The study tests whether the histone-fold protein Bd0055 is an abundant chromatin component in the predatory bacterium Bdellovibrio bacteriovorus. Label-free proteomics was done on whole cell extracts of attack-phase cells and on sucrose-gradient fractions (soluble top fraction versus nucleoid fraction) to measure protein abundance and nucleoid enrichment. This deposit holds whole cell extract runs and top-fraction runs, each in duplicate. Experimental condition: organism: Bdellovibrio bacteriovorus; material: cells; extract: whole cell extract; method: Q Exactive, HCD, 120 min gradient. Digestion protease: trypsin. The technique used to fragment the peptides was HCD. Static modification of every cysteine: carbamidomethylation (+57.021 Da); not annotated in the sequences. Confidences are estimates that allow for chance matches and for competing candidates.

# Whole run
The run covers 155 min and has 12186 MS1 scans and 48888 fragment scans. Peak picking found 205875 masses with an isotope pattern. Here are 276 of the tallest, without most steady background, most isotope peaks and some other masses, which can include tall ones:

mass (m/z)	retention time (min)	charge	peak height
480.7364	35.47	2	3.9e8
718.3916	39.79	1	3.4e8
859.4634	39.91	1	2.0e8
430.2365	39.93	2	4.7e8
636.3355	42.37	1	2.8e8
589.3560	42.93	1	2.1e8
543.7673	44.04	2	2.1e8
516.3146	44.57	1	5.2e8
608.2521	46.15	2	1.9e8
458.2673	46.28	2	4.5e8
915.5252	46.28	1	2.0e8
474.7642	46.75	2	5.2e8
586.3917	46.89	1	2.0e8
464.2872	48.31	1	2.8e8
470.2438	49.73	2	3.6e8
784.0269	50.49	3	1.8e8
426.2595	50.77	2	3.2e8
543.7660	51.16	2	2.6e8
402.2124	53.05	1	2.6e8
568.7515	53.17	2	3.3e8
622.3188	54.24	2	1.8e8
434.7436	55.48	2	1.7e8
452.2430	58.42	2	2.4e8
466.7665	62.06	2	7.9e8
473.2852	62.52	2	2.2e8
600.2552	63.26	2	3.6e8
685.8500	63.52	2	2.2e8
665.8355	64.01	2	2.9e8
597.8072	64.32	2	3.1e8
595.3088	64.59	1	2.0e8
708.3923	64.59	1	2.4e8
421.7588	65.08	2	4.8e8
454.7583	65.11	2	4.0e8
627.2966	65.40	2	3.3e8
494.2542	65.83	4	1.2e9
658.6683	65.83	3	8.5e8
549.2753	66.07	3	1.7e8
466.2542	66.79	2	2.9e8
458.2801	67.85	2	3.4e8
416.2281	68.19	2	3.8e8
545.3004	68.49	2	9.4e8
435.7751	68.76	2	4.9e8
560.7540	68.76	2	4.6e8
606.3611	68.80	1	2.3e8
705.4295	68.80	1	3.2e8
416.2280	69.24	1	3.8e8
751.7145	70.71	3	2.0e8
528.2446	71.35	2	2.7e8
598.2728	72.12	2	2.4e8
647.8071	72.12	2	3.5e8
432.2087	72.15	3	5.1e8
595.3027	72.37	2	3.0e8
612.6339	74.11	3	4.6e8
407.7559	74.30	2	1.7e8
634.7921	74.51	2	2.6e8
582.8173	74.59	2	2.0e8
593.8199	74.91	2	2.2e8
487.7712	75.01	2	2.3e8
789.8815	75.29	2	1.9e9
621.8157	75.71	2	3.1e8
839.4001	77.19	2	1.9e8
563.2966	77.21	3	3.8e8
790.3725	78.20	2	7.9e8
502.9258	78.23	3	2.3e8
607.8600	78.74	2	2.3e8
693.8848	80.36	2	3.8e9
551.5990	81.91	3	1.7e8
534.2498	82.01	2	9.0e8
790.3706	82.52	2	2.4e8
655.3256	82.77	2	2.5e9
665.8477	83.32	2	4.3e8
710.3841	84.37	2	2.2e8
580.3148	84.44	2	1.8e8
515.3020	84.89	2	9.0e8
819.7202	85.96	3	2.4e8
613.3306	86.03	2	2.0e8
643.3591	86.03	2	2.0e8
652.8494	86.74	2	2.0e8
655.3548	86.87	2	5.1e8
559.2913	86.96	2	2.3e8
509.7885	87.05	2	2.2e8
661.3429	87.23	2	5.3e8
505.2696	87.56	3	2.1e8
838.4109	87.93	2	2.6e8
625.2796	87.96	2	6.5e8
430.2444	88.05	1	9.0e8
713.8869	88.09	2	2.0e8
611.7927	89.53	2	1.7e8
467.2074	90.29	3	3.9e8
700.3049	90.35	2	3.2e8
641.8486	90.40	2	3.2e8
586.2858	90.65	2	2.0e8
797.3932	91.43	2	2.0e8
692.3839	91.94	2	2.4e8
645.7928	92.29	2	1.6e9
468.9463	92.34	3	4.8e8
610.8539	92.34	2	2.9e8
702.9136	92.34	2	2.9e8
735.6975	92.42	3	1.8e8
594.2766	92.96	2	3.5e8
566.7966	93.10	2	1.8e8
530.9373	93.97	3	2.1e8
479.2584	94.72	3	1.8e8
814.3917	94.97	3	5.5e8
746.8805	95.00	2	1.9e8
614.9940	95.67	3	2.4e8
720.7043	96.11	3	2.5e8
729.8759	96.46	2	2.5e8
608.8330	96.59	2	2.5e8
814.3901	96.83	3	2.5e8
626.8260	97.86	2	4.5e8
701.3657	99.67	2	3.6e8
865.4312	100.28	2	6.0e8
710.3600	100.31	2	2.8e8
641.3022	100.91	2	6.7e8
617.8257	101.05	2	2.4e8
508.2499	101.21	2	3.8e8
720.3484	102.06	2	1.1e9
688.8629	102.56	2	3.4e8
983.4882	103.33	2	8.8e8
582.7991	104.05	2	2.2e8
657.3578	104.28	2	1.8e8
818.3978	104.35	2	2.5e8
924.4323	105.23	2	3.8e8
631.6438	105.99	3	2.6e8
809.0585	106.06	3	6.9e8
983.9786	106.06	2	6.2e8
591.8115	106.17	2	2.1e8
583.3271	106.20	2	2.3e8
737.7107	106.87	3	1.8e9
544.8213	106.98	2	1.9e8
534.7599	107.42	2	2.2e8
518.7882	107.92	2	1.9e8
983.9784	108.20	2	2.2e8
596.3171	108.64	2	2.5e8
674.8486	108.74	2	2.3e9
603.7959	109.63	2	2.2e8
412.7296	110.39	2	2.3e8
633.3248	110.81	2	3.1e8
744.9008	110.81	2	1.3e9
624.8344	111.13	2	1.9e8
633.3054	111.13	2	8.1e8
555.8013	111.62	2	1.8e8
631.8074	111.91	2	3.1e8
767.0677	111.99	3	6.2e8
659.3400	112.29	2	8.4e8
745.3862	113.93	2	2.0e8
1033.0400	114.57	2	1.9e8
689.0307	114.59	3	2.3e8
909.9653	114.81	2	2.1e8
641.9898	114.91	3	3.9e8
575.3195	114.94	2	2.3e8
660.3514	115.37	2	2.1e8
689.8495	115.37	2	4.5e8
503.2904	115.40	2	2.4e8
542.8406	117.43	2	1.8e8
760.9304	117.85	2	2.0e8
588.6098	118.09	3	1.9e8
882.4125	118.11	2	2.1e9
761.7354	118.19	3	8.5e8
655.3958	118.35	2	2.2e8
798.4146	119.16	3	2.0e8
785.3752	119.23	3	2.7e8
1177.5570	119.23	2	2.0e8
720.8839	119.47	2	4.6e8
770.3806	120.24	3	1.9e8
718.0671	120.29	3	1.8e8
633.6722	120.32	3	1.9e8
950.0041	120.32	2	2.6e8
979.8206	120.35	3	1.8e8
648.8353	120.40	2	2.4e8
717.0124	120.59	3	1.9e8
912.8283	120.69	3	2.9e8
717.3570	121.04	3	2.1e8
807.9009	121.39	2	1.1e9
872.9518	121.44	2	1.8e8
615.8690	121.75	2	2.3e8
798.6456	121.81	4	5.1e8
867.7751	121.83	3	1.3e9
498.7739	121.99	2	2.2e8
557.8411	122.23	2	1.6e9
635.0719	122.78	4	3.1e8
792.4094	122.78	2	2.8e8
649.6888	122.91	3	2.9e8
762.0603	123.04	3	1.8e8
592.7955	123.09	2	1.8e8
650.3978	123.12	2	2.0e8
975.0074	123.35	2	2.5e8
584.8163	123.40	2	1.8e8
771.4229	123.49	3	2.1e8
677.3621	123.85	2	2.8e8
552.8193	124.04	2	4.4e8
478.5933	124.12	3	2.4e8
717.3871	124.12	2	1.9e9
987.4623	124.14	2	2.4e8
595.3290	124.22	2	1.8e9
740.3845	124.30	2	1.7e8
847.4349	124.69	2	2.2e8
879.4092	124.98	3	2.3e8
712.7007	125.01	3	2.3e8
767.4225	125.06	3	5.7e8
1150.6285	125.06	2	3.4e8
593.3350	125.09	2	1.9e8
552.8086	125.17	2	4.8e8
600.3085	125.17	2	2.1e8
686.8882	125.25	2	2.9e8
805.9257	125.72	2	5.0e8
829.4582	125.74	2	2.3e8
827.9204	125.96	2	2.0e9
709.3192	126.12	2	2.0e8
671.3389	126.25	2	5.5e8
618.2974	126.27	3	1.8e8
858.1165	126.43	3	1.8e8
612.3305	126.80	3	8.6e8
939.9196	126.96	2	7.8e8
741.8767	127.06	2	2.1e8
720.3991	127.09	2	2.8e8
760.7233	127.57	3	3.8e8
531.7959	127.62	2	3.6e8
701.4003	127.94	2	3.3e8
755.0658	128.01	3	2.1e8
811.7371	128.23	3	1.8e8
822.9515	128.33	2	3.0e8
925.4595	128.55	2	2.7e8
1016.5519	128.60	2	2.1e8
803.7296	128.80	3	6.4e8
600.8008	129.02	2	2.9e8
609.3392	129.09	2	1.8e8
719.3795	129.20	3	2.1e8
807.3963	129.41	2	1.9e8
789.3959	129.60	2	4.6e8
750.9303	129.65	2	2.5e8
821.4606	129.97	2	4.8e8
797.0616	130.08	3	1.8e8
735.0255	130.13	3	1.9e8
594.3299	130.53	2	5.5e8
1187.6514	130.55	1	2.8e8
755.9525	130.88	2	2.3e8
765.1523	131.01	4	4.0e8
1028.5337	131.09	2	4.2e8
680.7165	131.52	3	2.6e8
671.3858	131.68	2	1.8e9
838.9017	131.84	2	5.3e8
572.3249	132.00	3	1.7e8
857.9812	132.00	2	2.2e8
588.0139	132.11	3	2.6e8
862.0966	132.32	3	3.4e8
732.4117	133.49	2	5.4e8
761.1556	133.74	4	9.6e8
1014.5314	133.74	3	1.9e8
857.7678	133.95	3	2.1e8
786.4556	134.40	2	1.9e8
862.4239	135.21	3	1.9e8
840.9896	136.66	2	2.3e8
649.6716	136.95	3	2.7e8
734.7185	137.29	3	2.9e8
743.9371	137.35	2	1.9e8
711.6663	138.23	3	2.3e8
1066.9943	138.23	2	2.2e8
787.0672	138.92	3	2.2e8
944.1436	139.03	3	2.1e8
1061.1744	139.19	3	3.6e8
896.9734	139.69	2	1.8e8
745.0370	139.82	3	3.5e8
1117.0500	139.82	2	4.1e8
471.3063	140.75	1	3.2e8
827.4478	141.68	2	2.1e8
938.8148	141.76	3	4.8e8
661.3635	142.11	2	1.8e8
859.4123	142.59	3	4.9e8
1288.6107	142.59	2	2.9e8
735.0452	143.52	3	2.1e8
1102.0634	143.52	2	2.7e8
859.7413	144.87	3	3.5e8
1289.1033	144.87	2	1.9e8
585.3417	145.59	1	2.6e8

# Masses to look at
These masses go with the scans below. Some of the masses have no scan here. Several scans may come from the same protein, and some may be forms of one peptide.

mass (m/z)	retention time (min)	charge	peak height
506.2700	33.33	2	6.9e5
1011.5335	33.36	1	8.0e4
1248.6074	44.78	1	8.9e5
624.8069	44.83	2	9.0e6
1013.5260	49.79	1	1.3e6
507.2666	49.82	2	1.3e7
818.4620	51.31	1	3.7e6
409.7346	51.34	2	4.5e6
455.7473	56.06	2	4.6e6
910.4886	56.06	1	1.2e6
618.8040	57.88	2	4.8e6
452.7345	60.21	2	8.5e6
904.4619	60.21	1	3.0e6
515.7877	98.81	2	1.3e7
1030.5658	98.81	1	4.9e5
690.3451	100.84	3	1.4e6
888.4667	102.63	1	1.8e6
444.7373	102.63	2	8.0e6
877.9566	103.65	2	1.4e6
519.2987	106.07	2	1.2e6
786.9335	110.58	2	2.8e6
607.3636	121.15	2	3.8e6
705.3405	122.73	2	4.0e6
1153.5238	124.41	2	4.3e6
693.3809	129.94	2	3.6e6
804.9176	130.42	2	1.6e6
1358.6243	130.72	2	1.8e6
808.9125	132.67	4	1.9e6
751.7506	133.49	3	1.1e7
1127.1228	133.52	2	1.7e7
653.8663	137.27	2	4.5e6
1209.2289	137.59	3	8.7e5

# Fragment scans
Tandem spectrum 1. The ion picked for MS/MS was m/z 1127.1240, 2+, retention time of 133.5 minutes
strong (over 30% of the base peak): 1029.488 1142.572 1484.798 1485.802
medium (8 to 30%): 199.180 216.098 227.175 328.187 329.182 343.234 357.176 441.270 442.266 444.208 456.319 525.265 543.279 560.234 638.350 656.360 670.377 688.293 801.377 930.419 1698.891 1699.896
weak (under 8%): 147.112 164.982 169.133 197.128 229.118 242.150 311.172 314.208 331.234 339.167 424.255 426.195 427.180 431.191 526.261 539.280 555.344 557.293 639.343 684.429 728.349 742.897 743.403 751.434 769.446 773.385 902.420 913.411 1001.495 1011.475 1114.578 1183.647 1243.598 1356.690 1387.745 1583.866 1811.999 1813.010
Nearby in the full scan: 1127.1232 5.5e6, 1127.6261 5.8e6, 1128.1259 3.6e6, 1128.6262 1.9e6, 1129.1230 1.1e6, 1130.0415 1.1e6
Peak labels: [(147.112, "y1 +K"), (343.234, "y3 +PV"), (456.319, "y4 +I"), (684.429, "y6 +EV"), (1183.647, "y10"), (1387.745, "y12 +GF"), (1484.798, "y13 +P"), (742.897, "y13++"), (1583.866, "y14 +V"), (227.175, "b2 +II"), (314.208, "b3 +S"), (442.266, "b4 +Q"), (555.344, "b5 +L"), (670.377, "b6 +D"), (769.446, "b7 +V"), (424.255, "b4-H2O"), (751.434, "b7-H2O"), (199.180, "a2"), (311.172, "ISQ-H2O internal"), (328.187, "LDV internal"), (329.182, "ISQ internal"), (357.176, "QLD internal"), (431.191, "PGFE internal"), (444.208, "SQLD internal"), (560.234, "PGFEE internal"), (688.293, "PGFEEQ internal"), (743.403, "y13++ isotope"), (1485.802, "y13 isotope")]
Likeliest peptide: IISQLDVPGFEEQLEVIPVK, 99%

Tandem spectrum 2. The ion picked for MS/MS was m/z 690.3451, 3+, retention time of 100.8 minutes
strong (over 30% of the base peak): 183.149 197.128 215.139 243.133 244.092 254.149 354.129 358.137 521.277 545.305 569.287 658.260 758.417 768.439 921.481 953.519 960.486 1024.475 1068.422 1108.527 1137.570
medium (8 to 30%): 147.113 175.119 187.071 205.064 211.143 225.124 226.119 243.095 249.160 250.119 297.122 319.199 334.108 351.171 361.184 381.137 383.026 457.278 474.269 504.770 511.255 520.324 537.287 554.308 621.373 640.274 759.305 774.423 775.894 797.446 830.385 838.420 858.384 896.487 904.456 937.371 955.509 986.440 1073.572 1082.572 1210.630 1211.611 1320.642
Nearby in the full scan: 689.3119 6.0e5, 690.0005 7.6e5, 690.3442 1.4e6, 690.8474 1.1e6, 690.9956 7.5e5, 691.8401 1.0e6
Peak labels: [(175.119, "y1 +R"), (520.324, "y4 +VVF"), (621.373, "y5 +T"), (768.439, "y6 +F"), (896.487, "y7 +Q"), (953.519, "y8 +G"), (1082.572, "y9 +E"), (1210.630, "y10 +Q"), (658.260, "b5"), (759.305, "b6 +T"), (858.384, "b7 +V"), (986.440, "b8 +Q"), (830.385, "a7")]
Likeliest peptide: CRPEDTVQEGQFTVVFR at M+1, 90%

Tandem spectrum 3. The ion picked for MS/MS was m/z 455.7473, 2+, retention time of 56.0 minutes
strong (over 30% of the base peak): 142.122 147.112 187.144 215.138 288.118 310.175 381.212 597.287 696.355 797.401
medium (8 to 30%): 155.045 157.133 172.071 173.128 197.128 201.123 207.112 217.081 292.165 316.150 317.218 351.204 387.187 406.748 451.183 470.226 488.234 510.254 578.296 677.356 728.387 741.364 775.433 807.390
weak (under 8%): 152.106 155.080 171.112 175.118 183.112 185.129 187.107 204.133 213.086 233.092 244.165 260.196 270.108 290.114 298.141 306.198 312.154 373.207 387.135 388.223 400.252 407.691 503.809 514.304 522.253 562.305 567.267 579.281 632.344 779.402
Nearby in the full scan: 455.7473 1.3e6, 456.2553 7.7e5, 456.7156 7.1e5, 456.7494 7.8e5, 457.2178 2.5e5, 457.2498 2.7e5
Peak labels: [(147.112, "y1 +K"), (310.175, "y2 +Y"), (381.212, "y3 +A"), (510.254, "y4 +E"), (597.287, "y5 +S"), (696.355, "y6 +V"), (797.401, "y7 +T"), (215.138, "b2 +IT"), (292.165, "y2-H2O"), (579.281, "y5-H2O"), (197.128, "b2-H2O"), (187.144, "a2"), (173.128, "TV-CO internal"), (183.112, "TV-H2O internal"), (187.107, "VS internal"), (201.123, "TV internal"), (217.081, "SE internal"), (270.108, "SEA-H2O internal"), (288.118, "SEA internal"), (298.141, "VSE-H2O internal"), (316.150, "VSE internal"), (387.187, "VSEA internal"), (451.183, "SEAY internal")]
Likeliest peptide: ITVSEAYK, 99%

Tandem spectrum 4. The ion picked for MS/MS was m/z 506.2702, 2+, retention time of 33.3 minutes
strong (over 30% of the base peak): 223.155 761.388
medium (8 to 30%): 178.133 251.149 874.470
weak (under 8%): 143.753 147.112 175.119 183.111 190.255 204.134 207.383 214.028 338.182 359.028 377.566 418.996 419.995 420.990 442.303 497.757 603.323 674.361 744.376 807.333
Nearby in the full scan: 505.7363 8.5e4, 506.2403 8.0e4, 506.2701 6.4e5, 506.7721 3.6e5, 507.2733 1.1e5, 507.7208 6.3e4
Peak labels: [(175.119, "y1 +R"), (603.323, "y5"), (674.361, "y6 +A"), (761.388, "y7 +S"), (874.470, "y8 +I"), (251.149, "b2 +HI"), (338.182, "b3 +S"), (744.376, "y7-NH3"), (223.155, "a2"), (497.757, "precursor-NH3++")]
Likeliest peptide: HISASQVNR, 99%

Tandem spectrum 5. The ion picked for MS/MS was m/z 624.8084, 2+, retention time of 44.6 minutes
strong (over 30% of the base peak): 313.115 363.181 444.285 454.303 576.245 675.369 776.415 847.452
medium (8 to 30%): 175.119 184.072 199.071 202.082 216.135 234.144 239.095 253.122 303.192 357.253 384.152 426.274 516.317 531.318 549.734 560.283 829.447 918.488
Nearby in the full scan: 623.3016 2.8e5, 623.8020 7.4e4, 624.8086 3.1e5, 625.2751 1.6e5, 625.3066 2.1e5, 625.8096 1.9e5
Peak labels: [(234.144, "y2 +SK"), (444.285, "y4 +PL"), (531.318, "y5 +S"), (675.369, "y7 +GS"), (776.415, "y8 +T"), (847.452, "y9 +A"), (918.488, "y10 +A"), (202.082, "b3 +GGS"), (216.135, "y2-H2O"), (426.274, "y4-H2O"), (829.447, "y9-H2O"), (184.072, "b3-H2O"), (313.115, "b4-H2O"), (384.152, "b5-H2O")]
Likeliest peptide: GGSEAATGSSPLSK, 99%

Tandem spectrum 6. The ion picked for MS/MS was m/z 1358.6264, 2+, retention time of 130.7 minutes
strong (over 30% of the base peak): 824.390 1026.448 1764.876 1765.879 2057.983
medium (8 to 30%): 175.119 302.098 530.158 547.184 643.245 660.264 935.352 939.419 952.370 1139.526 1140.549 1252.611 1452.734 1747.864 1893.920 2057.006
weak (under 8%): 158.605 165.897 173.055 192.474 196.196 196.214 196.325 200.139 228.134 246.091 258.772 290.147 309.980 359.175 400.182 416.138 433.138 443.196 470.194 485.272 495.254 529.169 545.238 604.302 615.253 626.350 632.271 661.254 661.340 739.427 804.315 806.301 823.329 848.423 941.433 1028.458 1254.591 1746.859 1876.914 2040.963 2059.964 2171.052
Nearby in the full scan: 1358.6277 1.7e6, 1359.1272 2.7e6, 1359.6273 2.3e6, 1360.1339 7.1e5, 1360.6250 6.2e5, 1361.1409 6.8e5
Peak labels: [(175.119, "y1 +R"), (290.147, "y2 +D"), (604.302, "y5 +SNI"), (824.390, "y7 +YG"), (939.419, "y8 +D"), (1026.448, "y9 +S"), (1139.526, "y10 +I"), (1252.611, "y11 +I"), (1452.734, "y13 +SI"), (1764.876, "y16 +PTN"), (1893.920, "y17 +E"), (173.055, "b2 +DG"), (302.098, "b3 +E"), (433.138, "b4 +M"), (547.184, "b5 +N"), (660.264, "b6 +I"), (823.329, "b7 +Y"), (952.370, "b8 +E"), (1746.859, "y16-H2O"), (1747.864, "y16-NH3"), (529.169, "b5-H2O"), (530.158, "b5-NH3"), (643.245, "b6-NH3"), (806.301, "b7-NH3"), (935.352, "b8-NH3"), (632.271, "a6"), (200.139, "NI-CO internal"), (228.134, "NI internal"), (246.091, "MN internal"), (359.175, "MNI internal"), (400.182, "PTNS internal"), (626.350, "PTNSII internal"), (1765.879, "y16 isotope")]
Likeliest peptide: DGEMNIYEPTNSIIISDYGSNIDR, 99%

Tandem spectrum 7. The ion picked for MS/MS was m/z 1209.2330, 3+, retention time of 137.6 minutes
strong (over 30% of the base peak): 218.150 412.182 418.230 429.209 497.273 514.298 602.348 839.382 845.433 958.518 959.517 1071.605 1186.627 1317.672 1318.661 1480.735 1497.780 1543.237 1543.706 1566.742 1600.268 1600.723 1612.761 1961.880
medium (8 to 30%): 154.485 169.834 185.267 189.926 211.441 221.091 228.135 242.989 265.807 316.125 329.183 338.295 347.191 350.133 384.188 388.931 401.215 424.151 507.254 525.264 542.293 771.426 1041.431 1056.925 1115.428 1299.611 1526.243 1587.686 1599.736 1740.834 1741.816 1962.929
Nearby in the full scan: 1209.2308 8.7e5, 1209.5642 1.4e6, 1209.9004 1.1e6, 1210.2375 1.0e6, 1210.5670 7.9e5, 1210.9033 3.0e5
Peak labels: [(218.150, "y2 +AK"), (347.191, "y3 +E"), (418.230, "y4 +A"), (602.348, "y6 +AL"), (845.433, "y8 +NE"), (958.518, "y9 +L"), (1071.605, "y10 +L"), (1186.627, "y11 +D"), (1317.672, "y12 +M"), (1480.735, "y13 +Y"), (316.125, "b4"), (429.209, "b5 +I"), (542.293, "b6 +L"), (329.183, "y3-H2O"), (412.182, "b5-NH3"), (525.264, "b6-NH3"), (839.382, "b9-H2O"), (401.215, "a5"), (514.298, "a6"), (221.091, "GY internal"), (228.135, "NI internal"), (350.133, "GYE internal"), (424.151, "YEM internal")]
Likeliest peptide: GSGNILGEEQSGHVNSVGYEMYMDLLNEALAEAK, 90%

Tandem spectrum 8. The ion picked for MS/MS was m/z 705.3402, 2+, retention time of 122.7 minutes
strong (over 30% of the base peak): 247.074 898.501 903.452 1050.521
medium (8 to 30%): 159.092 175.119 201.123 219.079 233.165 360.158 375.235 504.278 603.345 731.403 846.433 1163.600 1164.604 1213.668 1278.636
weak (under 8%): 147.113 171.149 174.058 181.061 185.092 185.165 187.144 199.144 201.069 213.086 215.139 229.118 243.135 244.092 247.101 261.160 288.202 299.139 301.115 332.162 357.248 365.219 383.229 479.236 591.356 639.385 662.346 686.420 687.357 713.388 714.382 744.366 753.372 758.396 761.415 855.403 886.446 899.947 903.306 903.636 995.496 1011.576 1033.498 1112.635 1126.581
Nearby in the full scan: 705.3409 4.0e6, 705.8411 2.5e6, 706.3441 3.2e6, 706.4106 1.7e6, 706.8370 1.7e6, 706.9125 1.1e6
Peak labels: [(175.119, "y1 +R"), (288.202, "y2 +L"), (375.235, "y3 +S"), (504.278, "y4 +E"), (603.345, "y5 +V"), (731.403, "y6 +Q"), (846.433, "y7 +D"), (903.452, "y8 +G"), (1050.521, "y9 +F"), (1163.600, "y10 +L"), (1278.636, "y11 +D"), (247.074, "b2 +MD"), (360.158, "b3 +L"), (713.388, "y6-H2O"), (714.382, "y6-NH3"), (1033.498, "y9-NH3"), (219.079, "a2"), (332.162, "a3"), (201.123, "SL internal"), (229.118, "DL internal"), (233.165, "LF-CO internal"), (244.092, "DQ internal"), (261.160, "LF internal"), (301.115, "GDQ internal"), (1164.604, "y10 isotope")]
Likeliest peptide: MDLFGDQVESLR, 99%

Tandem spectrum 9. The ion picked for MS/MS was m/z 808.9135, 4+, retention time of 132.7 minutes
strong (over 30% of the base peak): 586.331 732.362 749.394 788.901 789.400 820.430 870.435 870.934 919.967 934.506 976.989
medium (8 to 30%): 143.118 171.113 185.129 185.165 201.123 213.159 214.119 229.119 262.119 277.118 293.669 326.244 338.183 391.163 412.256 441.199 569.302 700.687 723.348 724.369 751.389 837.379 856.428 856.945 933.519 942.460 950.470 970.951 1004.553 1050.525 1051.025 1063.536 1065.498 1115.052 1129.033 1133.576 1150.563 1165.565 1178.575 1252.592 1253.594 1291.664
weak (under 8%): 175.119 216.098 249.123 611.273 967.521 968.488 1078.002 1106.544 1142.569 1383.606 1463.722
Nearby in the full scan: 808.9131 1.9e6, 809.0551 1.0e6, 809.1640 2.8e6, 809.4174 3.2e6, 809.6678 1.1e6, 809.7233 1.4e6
Peak labels: [(175.119, "y1 +R"), (586.331, "y5"), (293.669, "y5++"), (749.394, "y6 +Y"), (820.430, "y7 +A"), (933.519, "y8 +L"), (1004.553, "y9 +A"), (611.273, "b6"), (724.369, "b7 +I"), (1463.722, "b13"), (732.362, "b13++"), (788.901, "b14++ +I"), (870.435, "b15++ +Y"), (919.967, "b16++ +V"), (976.989, "b17++ +N"), (1050.525, "b18++ +F"), (700.687, "b18+++"), (1115.052, "b19++ +E"), (1150.563, "b20++ +A"), (569.302, "y5-NH3"), (723.348, "b13-H2O++"), (185.129, "AL internal"), (185.165, "VI-CO internal"), (201.123, "DI-CO internal"), (213.159, "VI internal"), (214.119, "VN internal"), (229.119, "DI internal"), (249.123, "FE-CO internal"), (262.119, "NF internal"), (277.118, "FE internal"), (391.163, "NFE internal"), (789.400, "b14++ isotope"), (870.934, "b15++ isotope"), (1051.025, "b18++ isotope")]
Likeliest peptide: TSDAHVIRPELEDIYVNFEALAYPLNSR, 99%

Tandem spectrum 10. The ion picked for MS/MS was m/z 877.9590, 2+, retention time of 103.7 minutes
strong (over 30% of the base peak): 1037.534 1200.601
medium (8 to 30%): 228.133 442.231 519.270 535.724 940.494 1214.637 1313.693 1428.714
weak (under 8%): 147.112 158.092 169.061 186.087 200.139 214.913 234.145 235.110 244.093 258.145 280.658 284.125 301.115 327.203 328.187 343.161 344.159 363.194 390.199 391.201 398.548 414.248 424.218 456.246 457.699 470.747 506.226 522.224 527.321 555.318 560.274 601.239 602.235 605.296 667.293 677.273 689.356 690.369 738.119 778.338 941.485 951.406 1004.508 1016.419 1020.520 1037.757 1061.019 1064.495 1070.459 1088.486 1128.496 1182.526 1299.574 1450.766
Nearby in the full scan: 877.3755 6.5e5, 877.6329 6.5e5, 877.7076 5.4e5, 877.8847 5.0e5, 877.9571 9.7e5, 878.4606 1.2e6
Peak labels: [(940.494, "y8"), (470.747, "y8++"), (1037.534, "y9 +P"), (519.270, "y9++"), (1200.601, "y10 +Y"), (1313.693, "y11 +I"), (1428.714, "y12 +D"), (228.133, "b3 +GGI"), (327.203, "b4 +V"), (442.231, "b5 +D"), (555.318, "b6 +I"), (158.092, "y1-NH3"), (1020.520, "y9-NH3"), (424.218, "b5-H2O"), (200.139, "a3"), (527.321, "a6"), (244.093, "EN internal"), (328.187, "IVD internal")]
Likeliest peptide: GGIVDIYPPTENQPVR, 90%

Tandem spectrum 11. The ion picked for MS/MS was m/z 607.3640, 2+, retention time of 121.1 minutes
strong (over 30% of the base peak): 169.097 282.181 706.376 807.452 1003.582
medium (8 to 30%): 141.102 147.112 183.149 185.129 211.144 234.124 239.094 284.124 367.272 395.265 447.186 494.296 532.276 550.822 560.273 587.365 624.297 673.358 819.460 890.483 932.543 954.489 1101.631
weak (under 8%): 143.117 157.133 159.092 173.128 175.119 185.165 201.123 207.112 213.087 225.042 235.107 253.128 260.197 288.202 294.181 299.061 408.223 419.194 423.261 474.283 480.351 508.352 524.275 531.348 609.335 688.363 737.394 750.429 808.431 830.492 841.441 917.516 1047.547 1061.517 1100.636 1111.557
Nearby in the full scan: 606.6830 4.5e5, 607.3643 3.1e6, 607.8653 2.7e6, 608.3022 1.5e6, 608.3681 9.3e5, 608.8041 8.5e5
Peak labels: [(147.112, "y1 +K"), (260.197, "y2 +I"), (423.261, "y3 +Y"), (494.296, "y4 +A"), (706.376, "y6 +PD"), (819.460, "y7 +I"), (932.543, "y8 +L"), (1003.582, "y9 +A"), (1100.636, "y10 +P"), (550.822, "y10++"), (211.144, "b2 +IP"), (282.181, "b3 +A"), (395.265, "b4 +L"), (508.352, "b5 +I"), (688.363, "y6-H2O"), (183.149, "a2"), (367.272, "a4"), (480.351, "a5"), (141.102, "PA-CO internal"), (157.133, "AL-CO internal"), (169.097, "PA internal"), (185.129, "AL internal"), (207.112, "AY-CO internal"), (213.087, "PD internal"), (235.107, "AY internal"), (284.124, "PDA internal"), (447.186, "PDAY internal"), (560.273, "PDAYI internal"), (1101.631, "y10 isotope")]
Likeliest peptide: IPALIPDAYIK, 99%
Likely also present: NFM(ox)GYLWIR/2 at m/z 608.30, with y1 175.119, y2 288.202, y3 474.283, y4 587.365, y5 750.429, y6 807.452, y7 954.489

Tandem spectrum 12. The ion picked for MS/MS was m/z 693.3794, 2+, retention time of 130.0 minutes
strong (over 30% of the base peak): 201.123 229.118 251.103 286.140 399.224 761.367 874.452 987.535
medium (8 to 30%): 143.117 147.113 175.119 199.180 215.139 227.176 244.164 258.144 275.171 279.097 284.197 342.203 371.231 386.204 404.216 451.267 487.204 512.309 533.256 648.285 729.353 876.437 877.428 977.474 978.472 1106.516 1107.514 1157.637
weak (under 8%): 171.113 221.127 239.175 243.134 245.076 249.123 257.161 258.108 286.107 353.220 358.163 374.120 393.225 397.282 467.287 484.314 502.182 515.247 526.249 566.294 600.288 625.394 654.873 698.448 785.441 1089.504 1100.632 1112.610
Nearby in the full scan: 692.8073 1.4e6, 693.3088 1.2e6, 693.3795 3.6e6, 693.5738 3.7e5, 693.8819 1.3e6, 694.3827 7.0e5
Peak labels: [(147.113, "y1 +K"), (275.171, "y2 +Q"), (404.216, "y3 +E"), (533.256, "y4 +E"), (648.285, "y5 +D"), (761.367, "y6 +I"), (874.452, "y7 +I"), (987.535, "y8 +L"), (1157.637, "y10 +GL"), (229.118, "b2 +DL"), (286.140, "b3 +G"), (399.224, "b4 +L"), (512.309, "b5 +L"), (625.394, "b6 +I"), (257.161, "y2-H2O"), (386.204, "y3-H2O"), (515.247, "y4-H2O"), (201.123, "a2"), (258.144, "a3"), (371.231, "a4"), (484.314, "a5"), (143.117, "LG-CO internal"), (171.113, "LG internal"), (199.180, "LL-CO internal"), (227.176, "LL internal"), (245.076, "DE internal"), (258.108, "EQ internal"), (284.197, "LGL internal"), (342.203, "IID internal"), (358.163, "IDE internal"), (374.120, "DEE internal"), (397.282, "LGLL internal"), (487.204, "IDEE internal"), (502.182, "DEEQ internal")]
Likeliest peptide: DLGLLIIDEEQK, 99%
Likely also present: DYETFYDYLR/2 at m/z 692.81, with y1 175.119, b2 279.097, y3 451.267, y4 566.294, y5 729.353, y7 977.474, y8 1106.516

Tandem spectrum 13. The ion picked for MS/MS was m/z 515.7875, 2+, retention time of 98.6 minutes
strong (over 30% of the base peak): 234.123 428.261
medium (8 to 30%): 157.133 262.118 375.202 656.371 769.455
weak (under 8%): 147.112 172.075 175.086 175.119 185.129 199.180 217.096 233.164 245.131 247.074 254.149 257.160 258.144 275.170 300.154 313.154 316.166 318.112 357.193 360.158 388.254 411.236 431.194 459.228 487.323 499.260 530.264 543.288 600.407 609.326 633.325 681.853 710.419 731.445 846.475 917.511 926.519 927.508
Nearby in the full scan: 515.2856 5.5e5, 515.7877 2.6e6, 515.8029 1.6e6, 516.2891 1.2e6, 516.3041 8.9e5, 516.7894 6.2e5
Peak labels: [(175.119, "y1 +R"), (428.261, "y4 +PGV"), (543.288, "y5 +D"), (656.371, "y6 +I"), (769.455, "y7 +I"), (262.118, "b2 +NF"), (375.202, "b3 +I"), (257.160, "y2-NH3"), (411.236, "y4-NH3"), (357.193, "b3-H2O"), (234.123, "a2"), (254.149, "PGV internal")]
Likeliest peptide: NFIIDPGVR, 99%

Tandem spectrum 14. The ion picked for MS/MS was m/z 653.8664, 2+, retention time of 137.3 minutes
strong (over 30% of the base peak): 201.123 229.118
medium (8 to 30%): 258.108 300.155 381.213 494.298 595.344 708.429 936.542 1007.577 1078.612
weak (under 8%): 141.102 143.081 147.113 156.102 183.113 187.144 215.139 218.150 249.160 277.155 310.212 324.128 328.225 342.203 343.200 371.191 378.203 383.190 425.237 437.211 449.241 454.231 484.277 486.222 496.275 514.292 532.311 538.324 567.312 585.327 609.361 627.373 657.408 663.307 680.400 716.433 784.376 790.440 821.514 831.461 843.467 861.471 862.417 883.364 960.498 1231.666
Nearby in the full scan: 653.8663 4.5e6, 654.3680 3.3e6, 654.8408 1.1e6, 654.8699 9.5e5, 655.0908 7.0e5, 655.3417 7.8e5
Peak labels: [(147.113, "y1 +K"), (218.150, "y2 +A"), (381.213, "y3 +Y"), (494.298, "y4 +L"), (595.344, "y5 +T"), (708.429, "y6 +L"), (821.514, "y7 +L"), (936.542, "y8 +D"), (1007.577, "y9 +A"), (1078.612, "y10 +A"), (229.118, "b2 +DI"), (300.155, "b3 +A"), (371.191, "b4 +A"), (486.222, "b5 +D"), (201.123, "a2"), (343.200, "a4"), (143.081, "AA internal"), (187.144, "LT-CO internal"), (215.139, "LT internal"), (249.160, "LY-CO internal"), (258.108, "AAD internal"), (277.155, "LY internal"), (310.212, "LLT-H2O internal"), (328.225, "LLT internal"), (342.203, "DLL internal"), (378.203, "TLY internal"), (449.241, "TLYA internal")]
Likeliest peptide: DIAADLLTLYAK, 99%

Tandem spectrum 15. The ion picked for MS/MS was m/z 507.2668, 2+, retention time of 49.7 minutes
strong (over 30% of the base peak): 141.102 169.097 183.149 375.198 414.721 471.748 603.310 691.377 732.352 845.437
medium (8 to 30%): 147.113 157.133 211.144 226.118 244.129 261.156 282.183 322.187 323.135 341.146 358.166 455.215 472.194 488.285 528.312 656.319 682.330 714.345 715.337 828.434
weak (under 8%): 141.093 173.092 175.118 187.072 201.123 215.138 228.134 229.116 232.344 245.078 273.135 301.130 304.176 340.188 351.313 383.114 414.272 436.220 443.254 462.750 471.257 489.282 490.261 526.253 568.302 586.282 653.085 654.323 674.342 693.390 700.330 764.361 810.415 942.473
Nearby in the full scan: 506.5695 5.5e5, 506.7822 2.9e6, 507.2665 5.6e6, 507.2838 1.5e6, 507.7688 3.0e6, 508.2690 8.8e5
Peak labels: [(147.113, "y1 +K"), (261.156, "y2 +N"), (375.198, "y3 +N"), (488.285, "y4 +I"), (603.310, "y5 +D"), (732.352, "y6 +E"), (845.437, "y7 +I"), (471.748, "y8++ +P"), (169.097, "b2 +AP"), (282.183, "b3 +I"), (526.253, "b5 +ED"), (244.129, "y2-NH3"), (471.257, "y4-NH3"), (586.282, "y5-NH3"), (714.345, "y6-H2O"), (141.102, "a2"), (183.149, "PI-CO internal"), (201.123, "DI-CO internal"), (211.144, "PI internal"), (228.134, "IN internal"), (229.116, "DI internal"), (245.078, "ED internal"), (340.188, "PIE internal"), (455.215, "PIED internal")]
Likeliest peptide: APIEDINNK, 99%
Likely also present: AIHYNGPLK/2 at m/z 506.78, with b3 322.187, y4 414.272, y5 528.312, b6 656.319, y6 691.377, y7 828.434

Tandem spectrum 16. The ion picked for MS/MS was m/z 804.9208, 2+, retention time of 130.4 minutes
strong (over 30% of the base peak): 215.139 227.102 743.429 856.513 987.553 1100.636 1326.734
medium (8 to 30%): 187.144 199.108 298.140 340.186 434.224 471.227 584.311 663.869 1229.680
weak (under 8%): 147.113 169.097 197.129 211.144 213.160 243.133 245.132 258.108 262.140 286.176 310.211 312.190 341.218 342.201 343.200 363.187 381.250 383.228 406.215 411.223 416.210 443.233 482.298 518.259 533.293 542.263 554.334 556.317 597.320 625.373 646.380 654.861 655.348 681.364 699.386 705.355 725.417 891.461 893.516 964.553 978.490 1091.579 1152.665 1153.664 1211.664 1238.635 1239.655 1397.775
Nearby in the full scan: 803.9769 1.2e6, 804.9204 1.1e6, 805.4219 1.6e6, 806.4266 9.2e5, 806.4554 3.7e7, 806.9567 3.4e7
Peak labels: [(147.113, "y1 +K"), (406.215, "y3 +MQ"), (705.355, "y6 +DAL"), (891.461, "y8 +SV"), (978.490, "y9 +S"), (1091.579, "y10 +I"), (1238.635, "y11 +F"), (258.108, "b3 +AGE"), (518.259, "b5 +IF")]
Likeliest peptide: AGEIFISSVDALMQK, 90%

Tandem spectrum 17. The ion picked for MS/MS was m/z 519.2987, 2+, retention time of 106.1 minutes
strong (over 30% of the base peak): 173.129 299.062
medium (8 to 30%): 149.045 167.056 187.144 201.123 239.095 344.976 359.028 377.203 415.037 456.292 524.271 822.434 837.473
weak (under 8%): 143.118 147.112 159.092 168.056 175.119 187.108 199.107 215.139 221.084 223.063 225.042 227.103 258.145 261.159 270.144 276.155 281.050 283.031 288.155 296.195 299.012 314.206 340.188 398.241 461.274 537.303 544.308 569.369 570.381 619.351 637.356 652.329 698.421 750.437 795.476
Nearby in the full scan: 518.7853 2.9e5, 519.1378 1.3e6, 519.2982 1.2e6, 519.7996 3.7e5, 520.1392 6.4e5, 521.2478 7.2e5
Peak labels: [(147.112, "y1 +K"), (276.155, "y2 +E"), (377.203, "y3 +T"), (524.271, "y4 +F"), (637.356, "y5 +I"), (750.437, "y6 +L"), (837.473, "y7 +S"), (201.123, "b2 +SI"), (288.155, "b3 +S"), (258.145, "y2-H2O"), (619.351, "y5-H2O"), (270.144, "b3-H2O"), (173.129, "a2"), (296.195, "ISL-H2O internal"), (314.206, "ISL internal"), (461.274, "SLIF internal")]
Likeliest peptide: SISLIFTEK, 99%

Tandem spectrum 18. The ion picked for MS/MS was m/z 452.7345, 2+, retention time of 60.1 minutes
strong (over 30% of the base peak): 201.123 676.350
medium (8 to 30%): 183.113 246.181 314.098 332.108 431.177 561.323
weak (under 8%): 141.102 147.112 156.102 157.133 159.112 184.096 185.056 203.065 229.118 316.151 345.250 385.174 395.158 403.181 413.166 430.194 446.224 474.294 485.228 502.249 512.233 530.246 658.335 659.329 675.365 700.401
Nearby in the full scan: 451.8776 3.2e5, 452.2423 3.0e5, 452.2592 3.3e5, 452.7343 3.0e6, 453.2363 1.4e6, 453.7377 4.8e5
Peak labels: [(147.112, "y1 +K"), (474.294, "y4 +LVD"), (676.350, "y6 +SD"), (229.118, "b2 +DL"), (316.151, "b3 +S"), (431.177, "b4 +D"), (658.335, "y6-H2O"), (659.329, "y6-NH3"), (413.166, "b4-H2O"), (201.123, "a2"), (403.181, "a4"), (185.056, "SD-H2O internal"), (203.065, "SD internal")]
Likeliest peptide: DLSDLVDK, 90%

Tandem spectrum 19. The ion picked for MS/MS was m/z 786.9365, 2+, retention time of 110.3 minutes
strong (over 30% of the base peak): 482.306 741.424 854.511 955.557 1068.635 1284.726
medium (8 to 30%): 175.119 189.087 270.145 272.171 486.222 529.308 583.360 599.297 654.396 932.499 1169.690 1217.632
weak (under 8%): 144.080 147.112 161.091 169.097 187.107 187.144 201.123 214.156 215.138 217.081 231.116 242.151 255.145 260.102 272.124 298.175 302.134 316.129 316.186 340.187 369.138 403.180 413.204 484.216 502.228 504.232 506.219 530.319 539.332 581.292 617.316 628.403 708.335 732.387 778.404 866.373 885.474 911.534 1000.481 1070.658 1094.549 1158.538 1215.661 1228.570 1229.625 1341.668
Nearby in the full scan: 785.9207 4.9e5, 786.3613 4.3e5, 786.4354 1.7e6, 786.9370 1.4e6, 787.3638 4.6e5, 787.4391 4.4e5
Peak labels: [(175.119, "y1 +R"), (272.171, "y2 +P"), (482.306, "y4 +PI"), (583.360, "y5 +T"), (654.396, "y6 +A"), (741.424, "y7 +S"), (854.511, "y8 +L"), (955.557, "y9 +T"), (1068.635, "y10 +L"), (1169.690, "y11 +T"), (1284.726, "y12 +D"), (189.087, "b2 +TS"), (403.180, "b4 +VD"), (504.232, "b5 +T"), (617.316, "b6 +L"), (255.145, "y2-NH3"), (270.145, "b3-H2O"), (486.222, "b5-H2O"), (599.297, "b6-H2O"), (161.091, "a2"), (169.097, "SV-H2O internal"), (187.107, "SV internal"), (187.144, "TL-CO internal"), (201.123, "LS internal"), (215.138, "TL internal"), (217.081, "DT internal"), (298.175, "TLT-H2O internal"), (302.134, "SVD internal"), (316.186, "TLT internal")]
Likeliest peptide: TSVDTLTLSATPIPR at M+1, 99%

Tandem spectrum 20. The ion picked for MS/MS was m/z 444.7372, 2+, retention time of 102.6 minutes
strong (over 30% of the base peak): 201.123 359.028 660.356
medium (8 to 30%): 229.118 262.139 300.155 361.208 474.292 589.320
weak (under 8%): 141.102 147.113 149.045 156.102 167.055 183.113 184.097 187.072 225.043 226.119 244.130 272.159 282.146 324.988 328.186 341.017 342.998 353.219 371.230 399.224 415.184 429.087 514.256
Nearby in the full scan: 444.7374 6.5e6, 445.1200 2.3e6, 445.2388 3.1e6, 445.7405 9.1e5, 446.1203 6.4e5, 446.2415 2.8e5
Peak labels: [(147.113, "y1 +K"), (262.139, "y2 +D"), (361.208, "y3 +V"), (474.292, "y4 +L"), (589.320, "y5 +D"), (660.356, "y6 +A"), (229.118, "b2 +DL"), (300.155, "b3 +A"), (415.184, "b4 +D"), (244.130, "y2-H2O"), (282.146, "b3-H2O"), (201.123, "a2"), (272.159, "a3"), (187.072, "AD internal"), (328.186, "DLV internal"), (399.224, "ADLV internal")]
Likeliest peptide: DLADLVDK, 99%

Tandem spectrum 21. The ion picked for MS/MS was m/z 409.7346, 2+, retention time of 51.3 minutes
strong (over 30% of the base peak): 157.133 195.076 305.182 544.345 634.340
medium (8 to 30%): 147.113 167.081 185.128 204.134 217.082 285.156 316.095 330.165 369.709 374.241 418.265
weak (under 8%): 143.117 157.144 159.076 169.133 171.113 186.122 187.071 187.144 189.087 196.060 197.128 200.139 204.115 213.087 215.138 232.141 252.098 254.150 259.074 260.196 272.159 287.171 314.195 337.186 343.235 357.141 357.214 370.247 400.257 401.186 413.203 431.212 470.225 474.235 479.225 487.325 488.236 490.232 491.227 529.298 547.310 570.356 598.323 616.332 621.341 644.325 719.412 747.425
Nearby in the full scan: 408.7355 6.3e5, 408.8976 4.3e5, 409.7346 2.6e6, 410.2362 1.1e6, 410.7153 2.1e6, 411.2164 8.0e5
Peak labels: [(147.113, "y1 +K"), (204.134, "y2 +G"), (305.182, "y3 +T"), (418.265, "y4 +L"), (547.310, "y5 +E"), (634.340, "y6 +S"), (747.425, "y7 +I"), (185.128, "b2 +AI"), (272.159, "b3 +S"), (186.122, "y2-H2O"), (287.171, "y3-H2O"), (400.257, "y4-H2O"), (529.298, "y5-H2O"), (616.332, "y6-H2O"), (254.150, "b3-H2O"), (157.133, "a2"), (159.076, "TG internal"), (187.144, "LT-CO internal"), (189.087, "SE-CO internal"), (197.128, "LT-H2O internal"), (215.138, "LT internal"), (217.082, "SE internal"), (330.165, "ISE internal"), (431.212, "SELT internal")]
Likeliest peptide: AISELTGK, 99%

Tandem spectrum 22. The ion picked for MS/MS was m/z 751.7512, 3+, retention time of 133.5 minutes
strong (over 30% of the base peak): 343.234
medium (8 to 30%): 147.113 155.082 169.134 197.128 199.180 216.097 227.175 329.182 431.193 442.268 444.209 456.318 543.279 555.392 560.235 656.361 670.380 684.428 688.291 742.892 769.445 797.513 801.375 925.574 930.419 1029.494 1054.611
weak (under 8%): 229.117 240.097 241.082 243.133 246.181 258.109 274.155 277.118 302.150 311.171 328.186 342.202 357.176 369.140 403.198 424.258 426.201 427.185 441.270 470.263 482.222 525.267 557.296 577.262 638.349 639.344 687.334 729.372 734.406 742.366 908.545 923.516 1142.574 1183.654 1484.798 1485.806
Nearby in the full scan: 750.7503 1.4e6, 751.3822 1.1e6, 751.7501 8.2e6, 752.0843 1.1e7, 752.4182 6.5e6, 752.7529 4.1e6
Same neutral mass as scan 1, at another charge and at about the same time. Recurring here: scan 1's b6, b7, y1, y3, y4, y6, y10 and y13.
Peak labels: [(147.113, "y1 +K"), (246.181, "y2 +V"), (343.234, "y3 +P"), (456.318, "y4 +I"), (684.428, "y6 +EV"), (797.513, "y7 +L"), (925.574, "y8 +Q"), (1054.611, "y9 +E"), (1183.654, "y10 +E"), (1484.798, "y13 +PGF"), (227.175, "b2 +II"), (442.268, "b4 +SQ"), (670.380, "b6 +LD"), (769.445, "b7 +V"), (923.516, "b9 +PG"), (908.545, "y8-NH3"), (424.258, "b4-H2O"), (199.180, "a2"), (155.082, "PG internal"), (169.134, "VP-CO internal"), (197.128, "VP internal"), (216.097, "SQ internal"), (229.117, "LD internal"), (240.097, "EQ-H2O internal"), (243.133, "LE internal"), (258.109, "EQ internal"), (277.118, "FE internal"), (302.150, "PGF internal"), (311.171, "ISQ-H2O internal"), (328.186, "LDV internal"), (329.182, "ISQ internal"), (342.202, "LEV internal"), (357.176, "QLD internal"), (431.193, "PGFE internal"), (444.209, "SQLD internal"), (470.263, "QLEV internal"), (560.235, "PGFEE internal"), (688.291, "PGFEEQ internal"), (1485.806, "y13 isotope")]
Likeliest peptide: IISQLDVPGFEEQLEVIPVK, 99%

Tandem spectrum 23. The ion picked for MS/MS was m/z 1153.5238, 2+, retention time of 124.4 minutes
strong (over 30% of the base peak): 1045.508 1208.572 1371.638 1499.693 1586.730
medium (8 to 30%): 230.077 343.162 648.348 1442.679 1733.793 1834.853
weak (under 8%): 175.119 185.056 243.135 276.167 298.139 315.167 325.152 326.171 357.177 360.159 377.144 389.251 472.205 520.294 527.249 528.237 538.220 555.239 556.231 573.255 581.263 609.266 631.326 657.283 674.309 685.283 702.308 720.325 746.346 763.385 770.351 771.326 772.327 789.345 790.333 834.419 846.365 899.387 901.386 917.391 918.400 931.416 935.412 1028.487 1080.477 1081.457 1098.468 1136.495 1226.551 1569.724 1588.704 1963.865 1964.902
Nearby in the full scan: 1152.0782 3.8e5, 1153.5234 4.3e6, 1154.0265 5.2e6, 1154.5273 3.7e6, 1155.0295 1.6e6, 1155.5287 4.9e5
Peak labels: [(175.119, "y1 +R"), (276.167, "y2 +T"), (389.251, "y3 +I"), (520.294, "y4 +M"), (648.348, "y5 +Q"), (763.385, "y6 +D"), (834.419, "y7 +A"), (1045.508, "y9 +PN"), (1208.572, "y10 +Y"), (1371.638, "y11 +Y"), (1442.679, "y12 +A"), (1499.693, "y13 +G"), (1586.730, "y14 +S"), (1733.793, "y15 +F"), (1834.853, "y16 +T"), (1963.865, "y17 +E"), (230.077, "b2 +DN"), (343.162, "b3 +I"), (472.205, "b4 +E"), (573.255, "b5 +T"), (720.325, "b6 +F"), (935.412, "b9 +SGA"), (1098.468, "b10 +Y"), (631.326, "y5-NH3"), (746.346, "y6-NH3"), (931.416, "y8-NH3"), (1028.487, "y9-NH3"), (1569.724, "y14-NH3"), (325.152, "b3-H2O"), (555.239, "b5-H2O"), (556.231, "b5-NH3"), (702.308, "b6-H2O"), (789.345, "b7-H2O"), (790.333, "b7-NH3"), (846.365, "b8-H2O"), (917.391, "b9-H2O"), (918.400, "b9-NH3"), (1080.477, "b10-H2O"), (1081.457, "b10-NH3"), (315.167, "a3"), (243.135, "IE internal"), (357.177, "NIE internal")]
Likeliest peptide: DNIETFSGAYYPNADQMITR, 99%

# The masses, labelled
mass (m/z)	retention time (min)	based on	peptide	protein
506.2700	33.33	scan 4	HISASQVNR	gspD
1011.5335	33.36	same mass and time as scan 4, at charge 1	HISASQVNR	gspD
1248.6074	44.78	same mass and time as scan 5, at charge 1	GGSEAATGSSPLSK	gspD
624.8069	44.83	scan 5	GGSEAATGSSPLSK	gspD
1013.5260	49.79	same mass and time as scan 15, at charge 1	APIEDINNK	gspD
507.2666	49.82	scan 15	APIEDINNK	gspD
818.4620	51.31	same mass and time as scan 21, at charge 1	AISELTGK	gspD
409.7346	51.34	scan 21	AISELTGK	gspD
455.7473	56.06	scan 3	ITVSEAYK	gspD
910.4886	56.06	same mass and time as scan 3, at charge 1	ITVSEAYK	gspD
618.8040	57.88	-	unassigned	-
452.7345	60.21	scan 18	DLSDLVDK	a variant or close relative of gspD
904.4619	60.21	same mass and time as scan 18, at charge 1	DLSDLVDK	a variant or close relative of gspD
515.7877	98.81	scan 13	NFIIDPGVR	gspD
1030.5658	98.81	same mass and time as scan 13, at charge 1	NFIIDPGVR	gspD
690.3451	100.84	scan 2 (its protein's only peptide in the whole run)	CRPEDTVQEGQFTVVFR at M+1	yciH (rests on one peptide)
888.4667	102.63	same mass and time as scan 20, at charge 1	DLADLVDK	gspD
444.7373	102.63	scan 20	DLADLVDK	gspD
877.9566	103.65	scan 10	GGIVDIYPPTENQPVR	mfd
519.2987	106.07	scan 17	SISLIFTEK	mfd
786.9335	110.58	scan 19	TSVDTLTLSATPIPR at M+1	mfd
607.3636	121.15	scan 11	IPALIPDAYIK	mfd
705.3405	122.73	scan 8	MDLFGDQVESLR	mfd
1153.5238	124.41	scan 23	DNIETFSGAYYPNADQMITR	gspD
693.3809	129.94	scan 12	DLGLLIIDEEQK	mfd
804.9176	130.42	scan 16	AGEIFISSVDALMQK	mfd
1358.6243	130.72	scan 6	DGEMNIYEPTNSIIISDYGSNIDR	gspD
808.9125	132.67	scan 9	TSDAHVIRPELEDIYVNFEALAYPLNSR	mfd
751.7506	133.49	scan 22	IISQLDVPGFEEQLEVIPVK	gspD
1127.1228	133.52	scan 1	IISQLDVPGFEEQLEVIPVK	gspD
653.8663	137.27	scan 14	DIAADLLTLYAK	mfd
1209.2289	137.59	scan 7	GSGNILGEEQSGHVNSVGYEMYMDLLNEALAEAK	mfd

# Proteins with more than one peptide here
- Scans 1, 3, 4, 5, 6, 13, 15, 18, 20, 21, 22 and 23: 11 peptides of General secretion pathway protein D (gspD, Q6MMM9) or of its close relatives.
- Scans 7, 8, 9, 10, 11, 12, 14, 16, 17 and 19: 10 peptides of Transcription-repair-coupling factor (mfd, Q6MGN1). These scans cover residues 115-129, 178-205, 322-349, 597-608, 756-767, 781-795, 988-1021, 1038-1048 and 1114-1122 of its 1172 residues.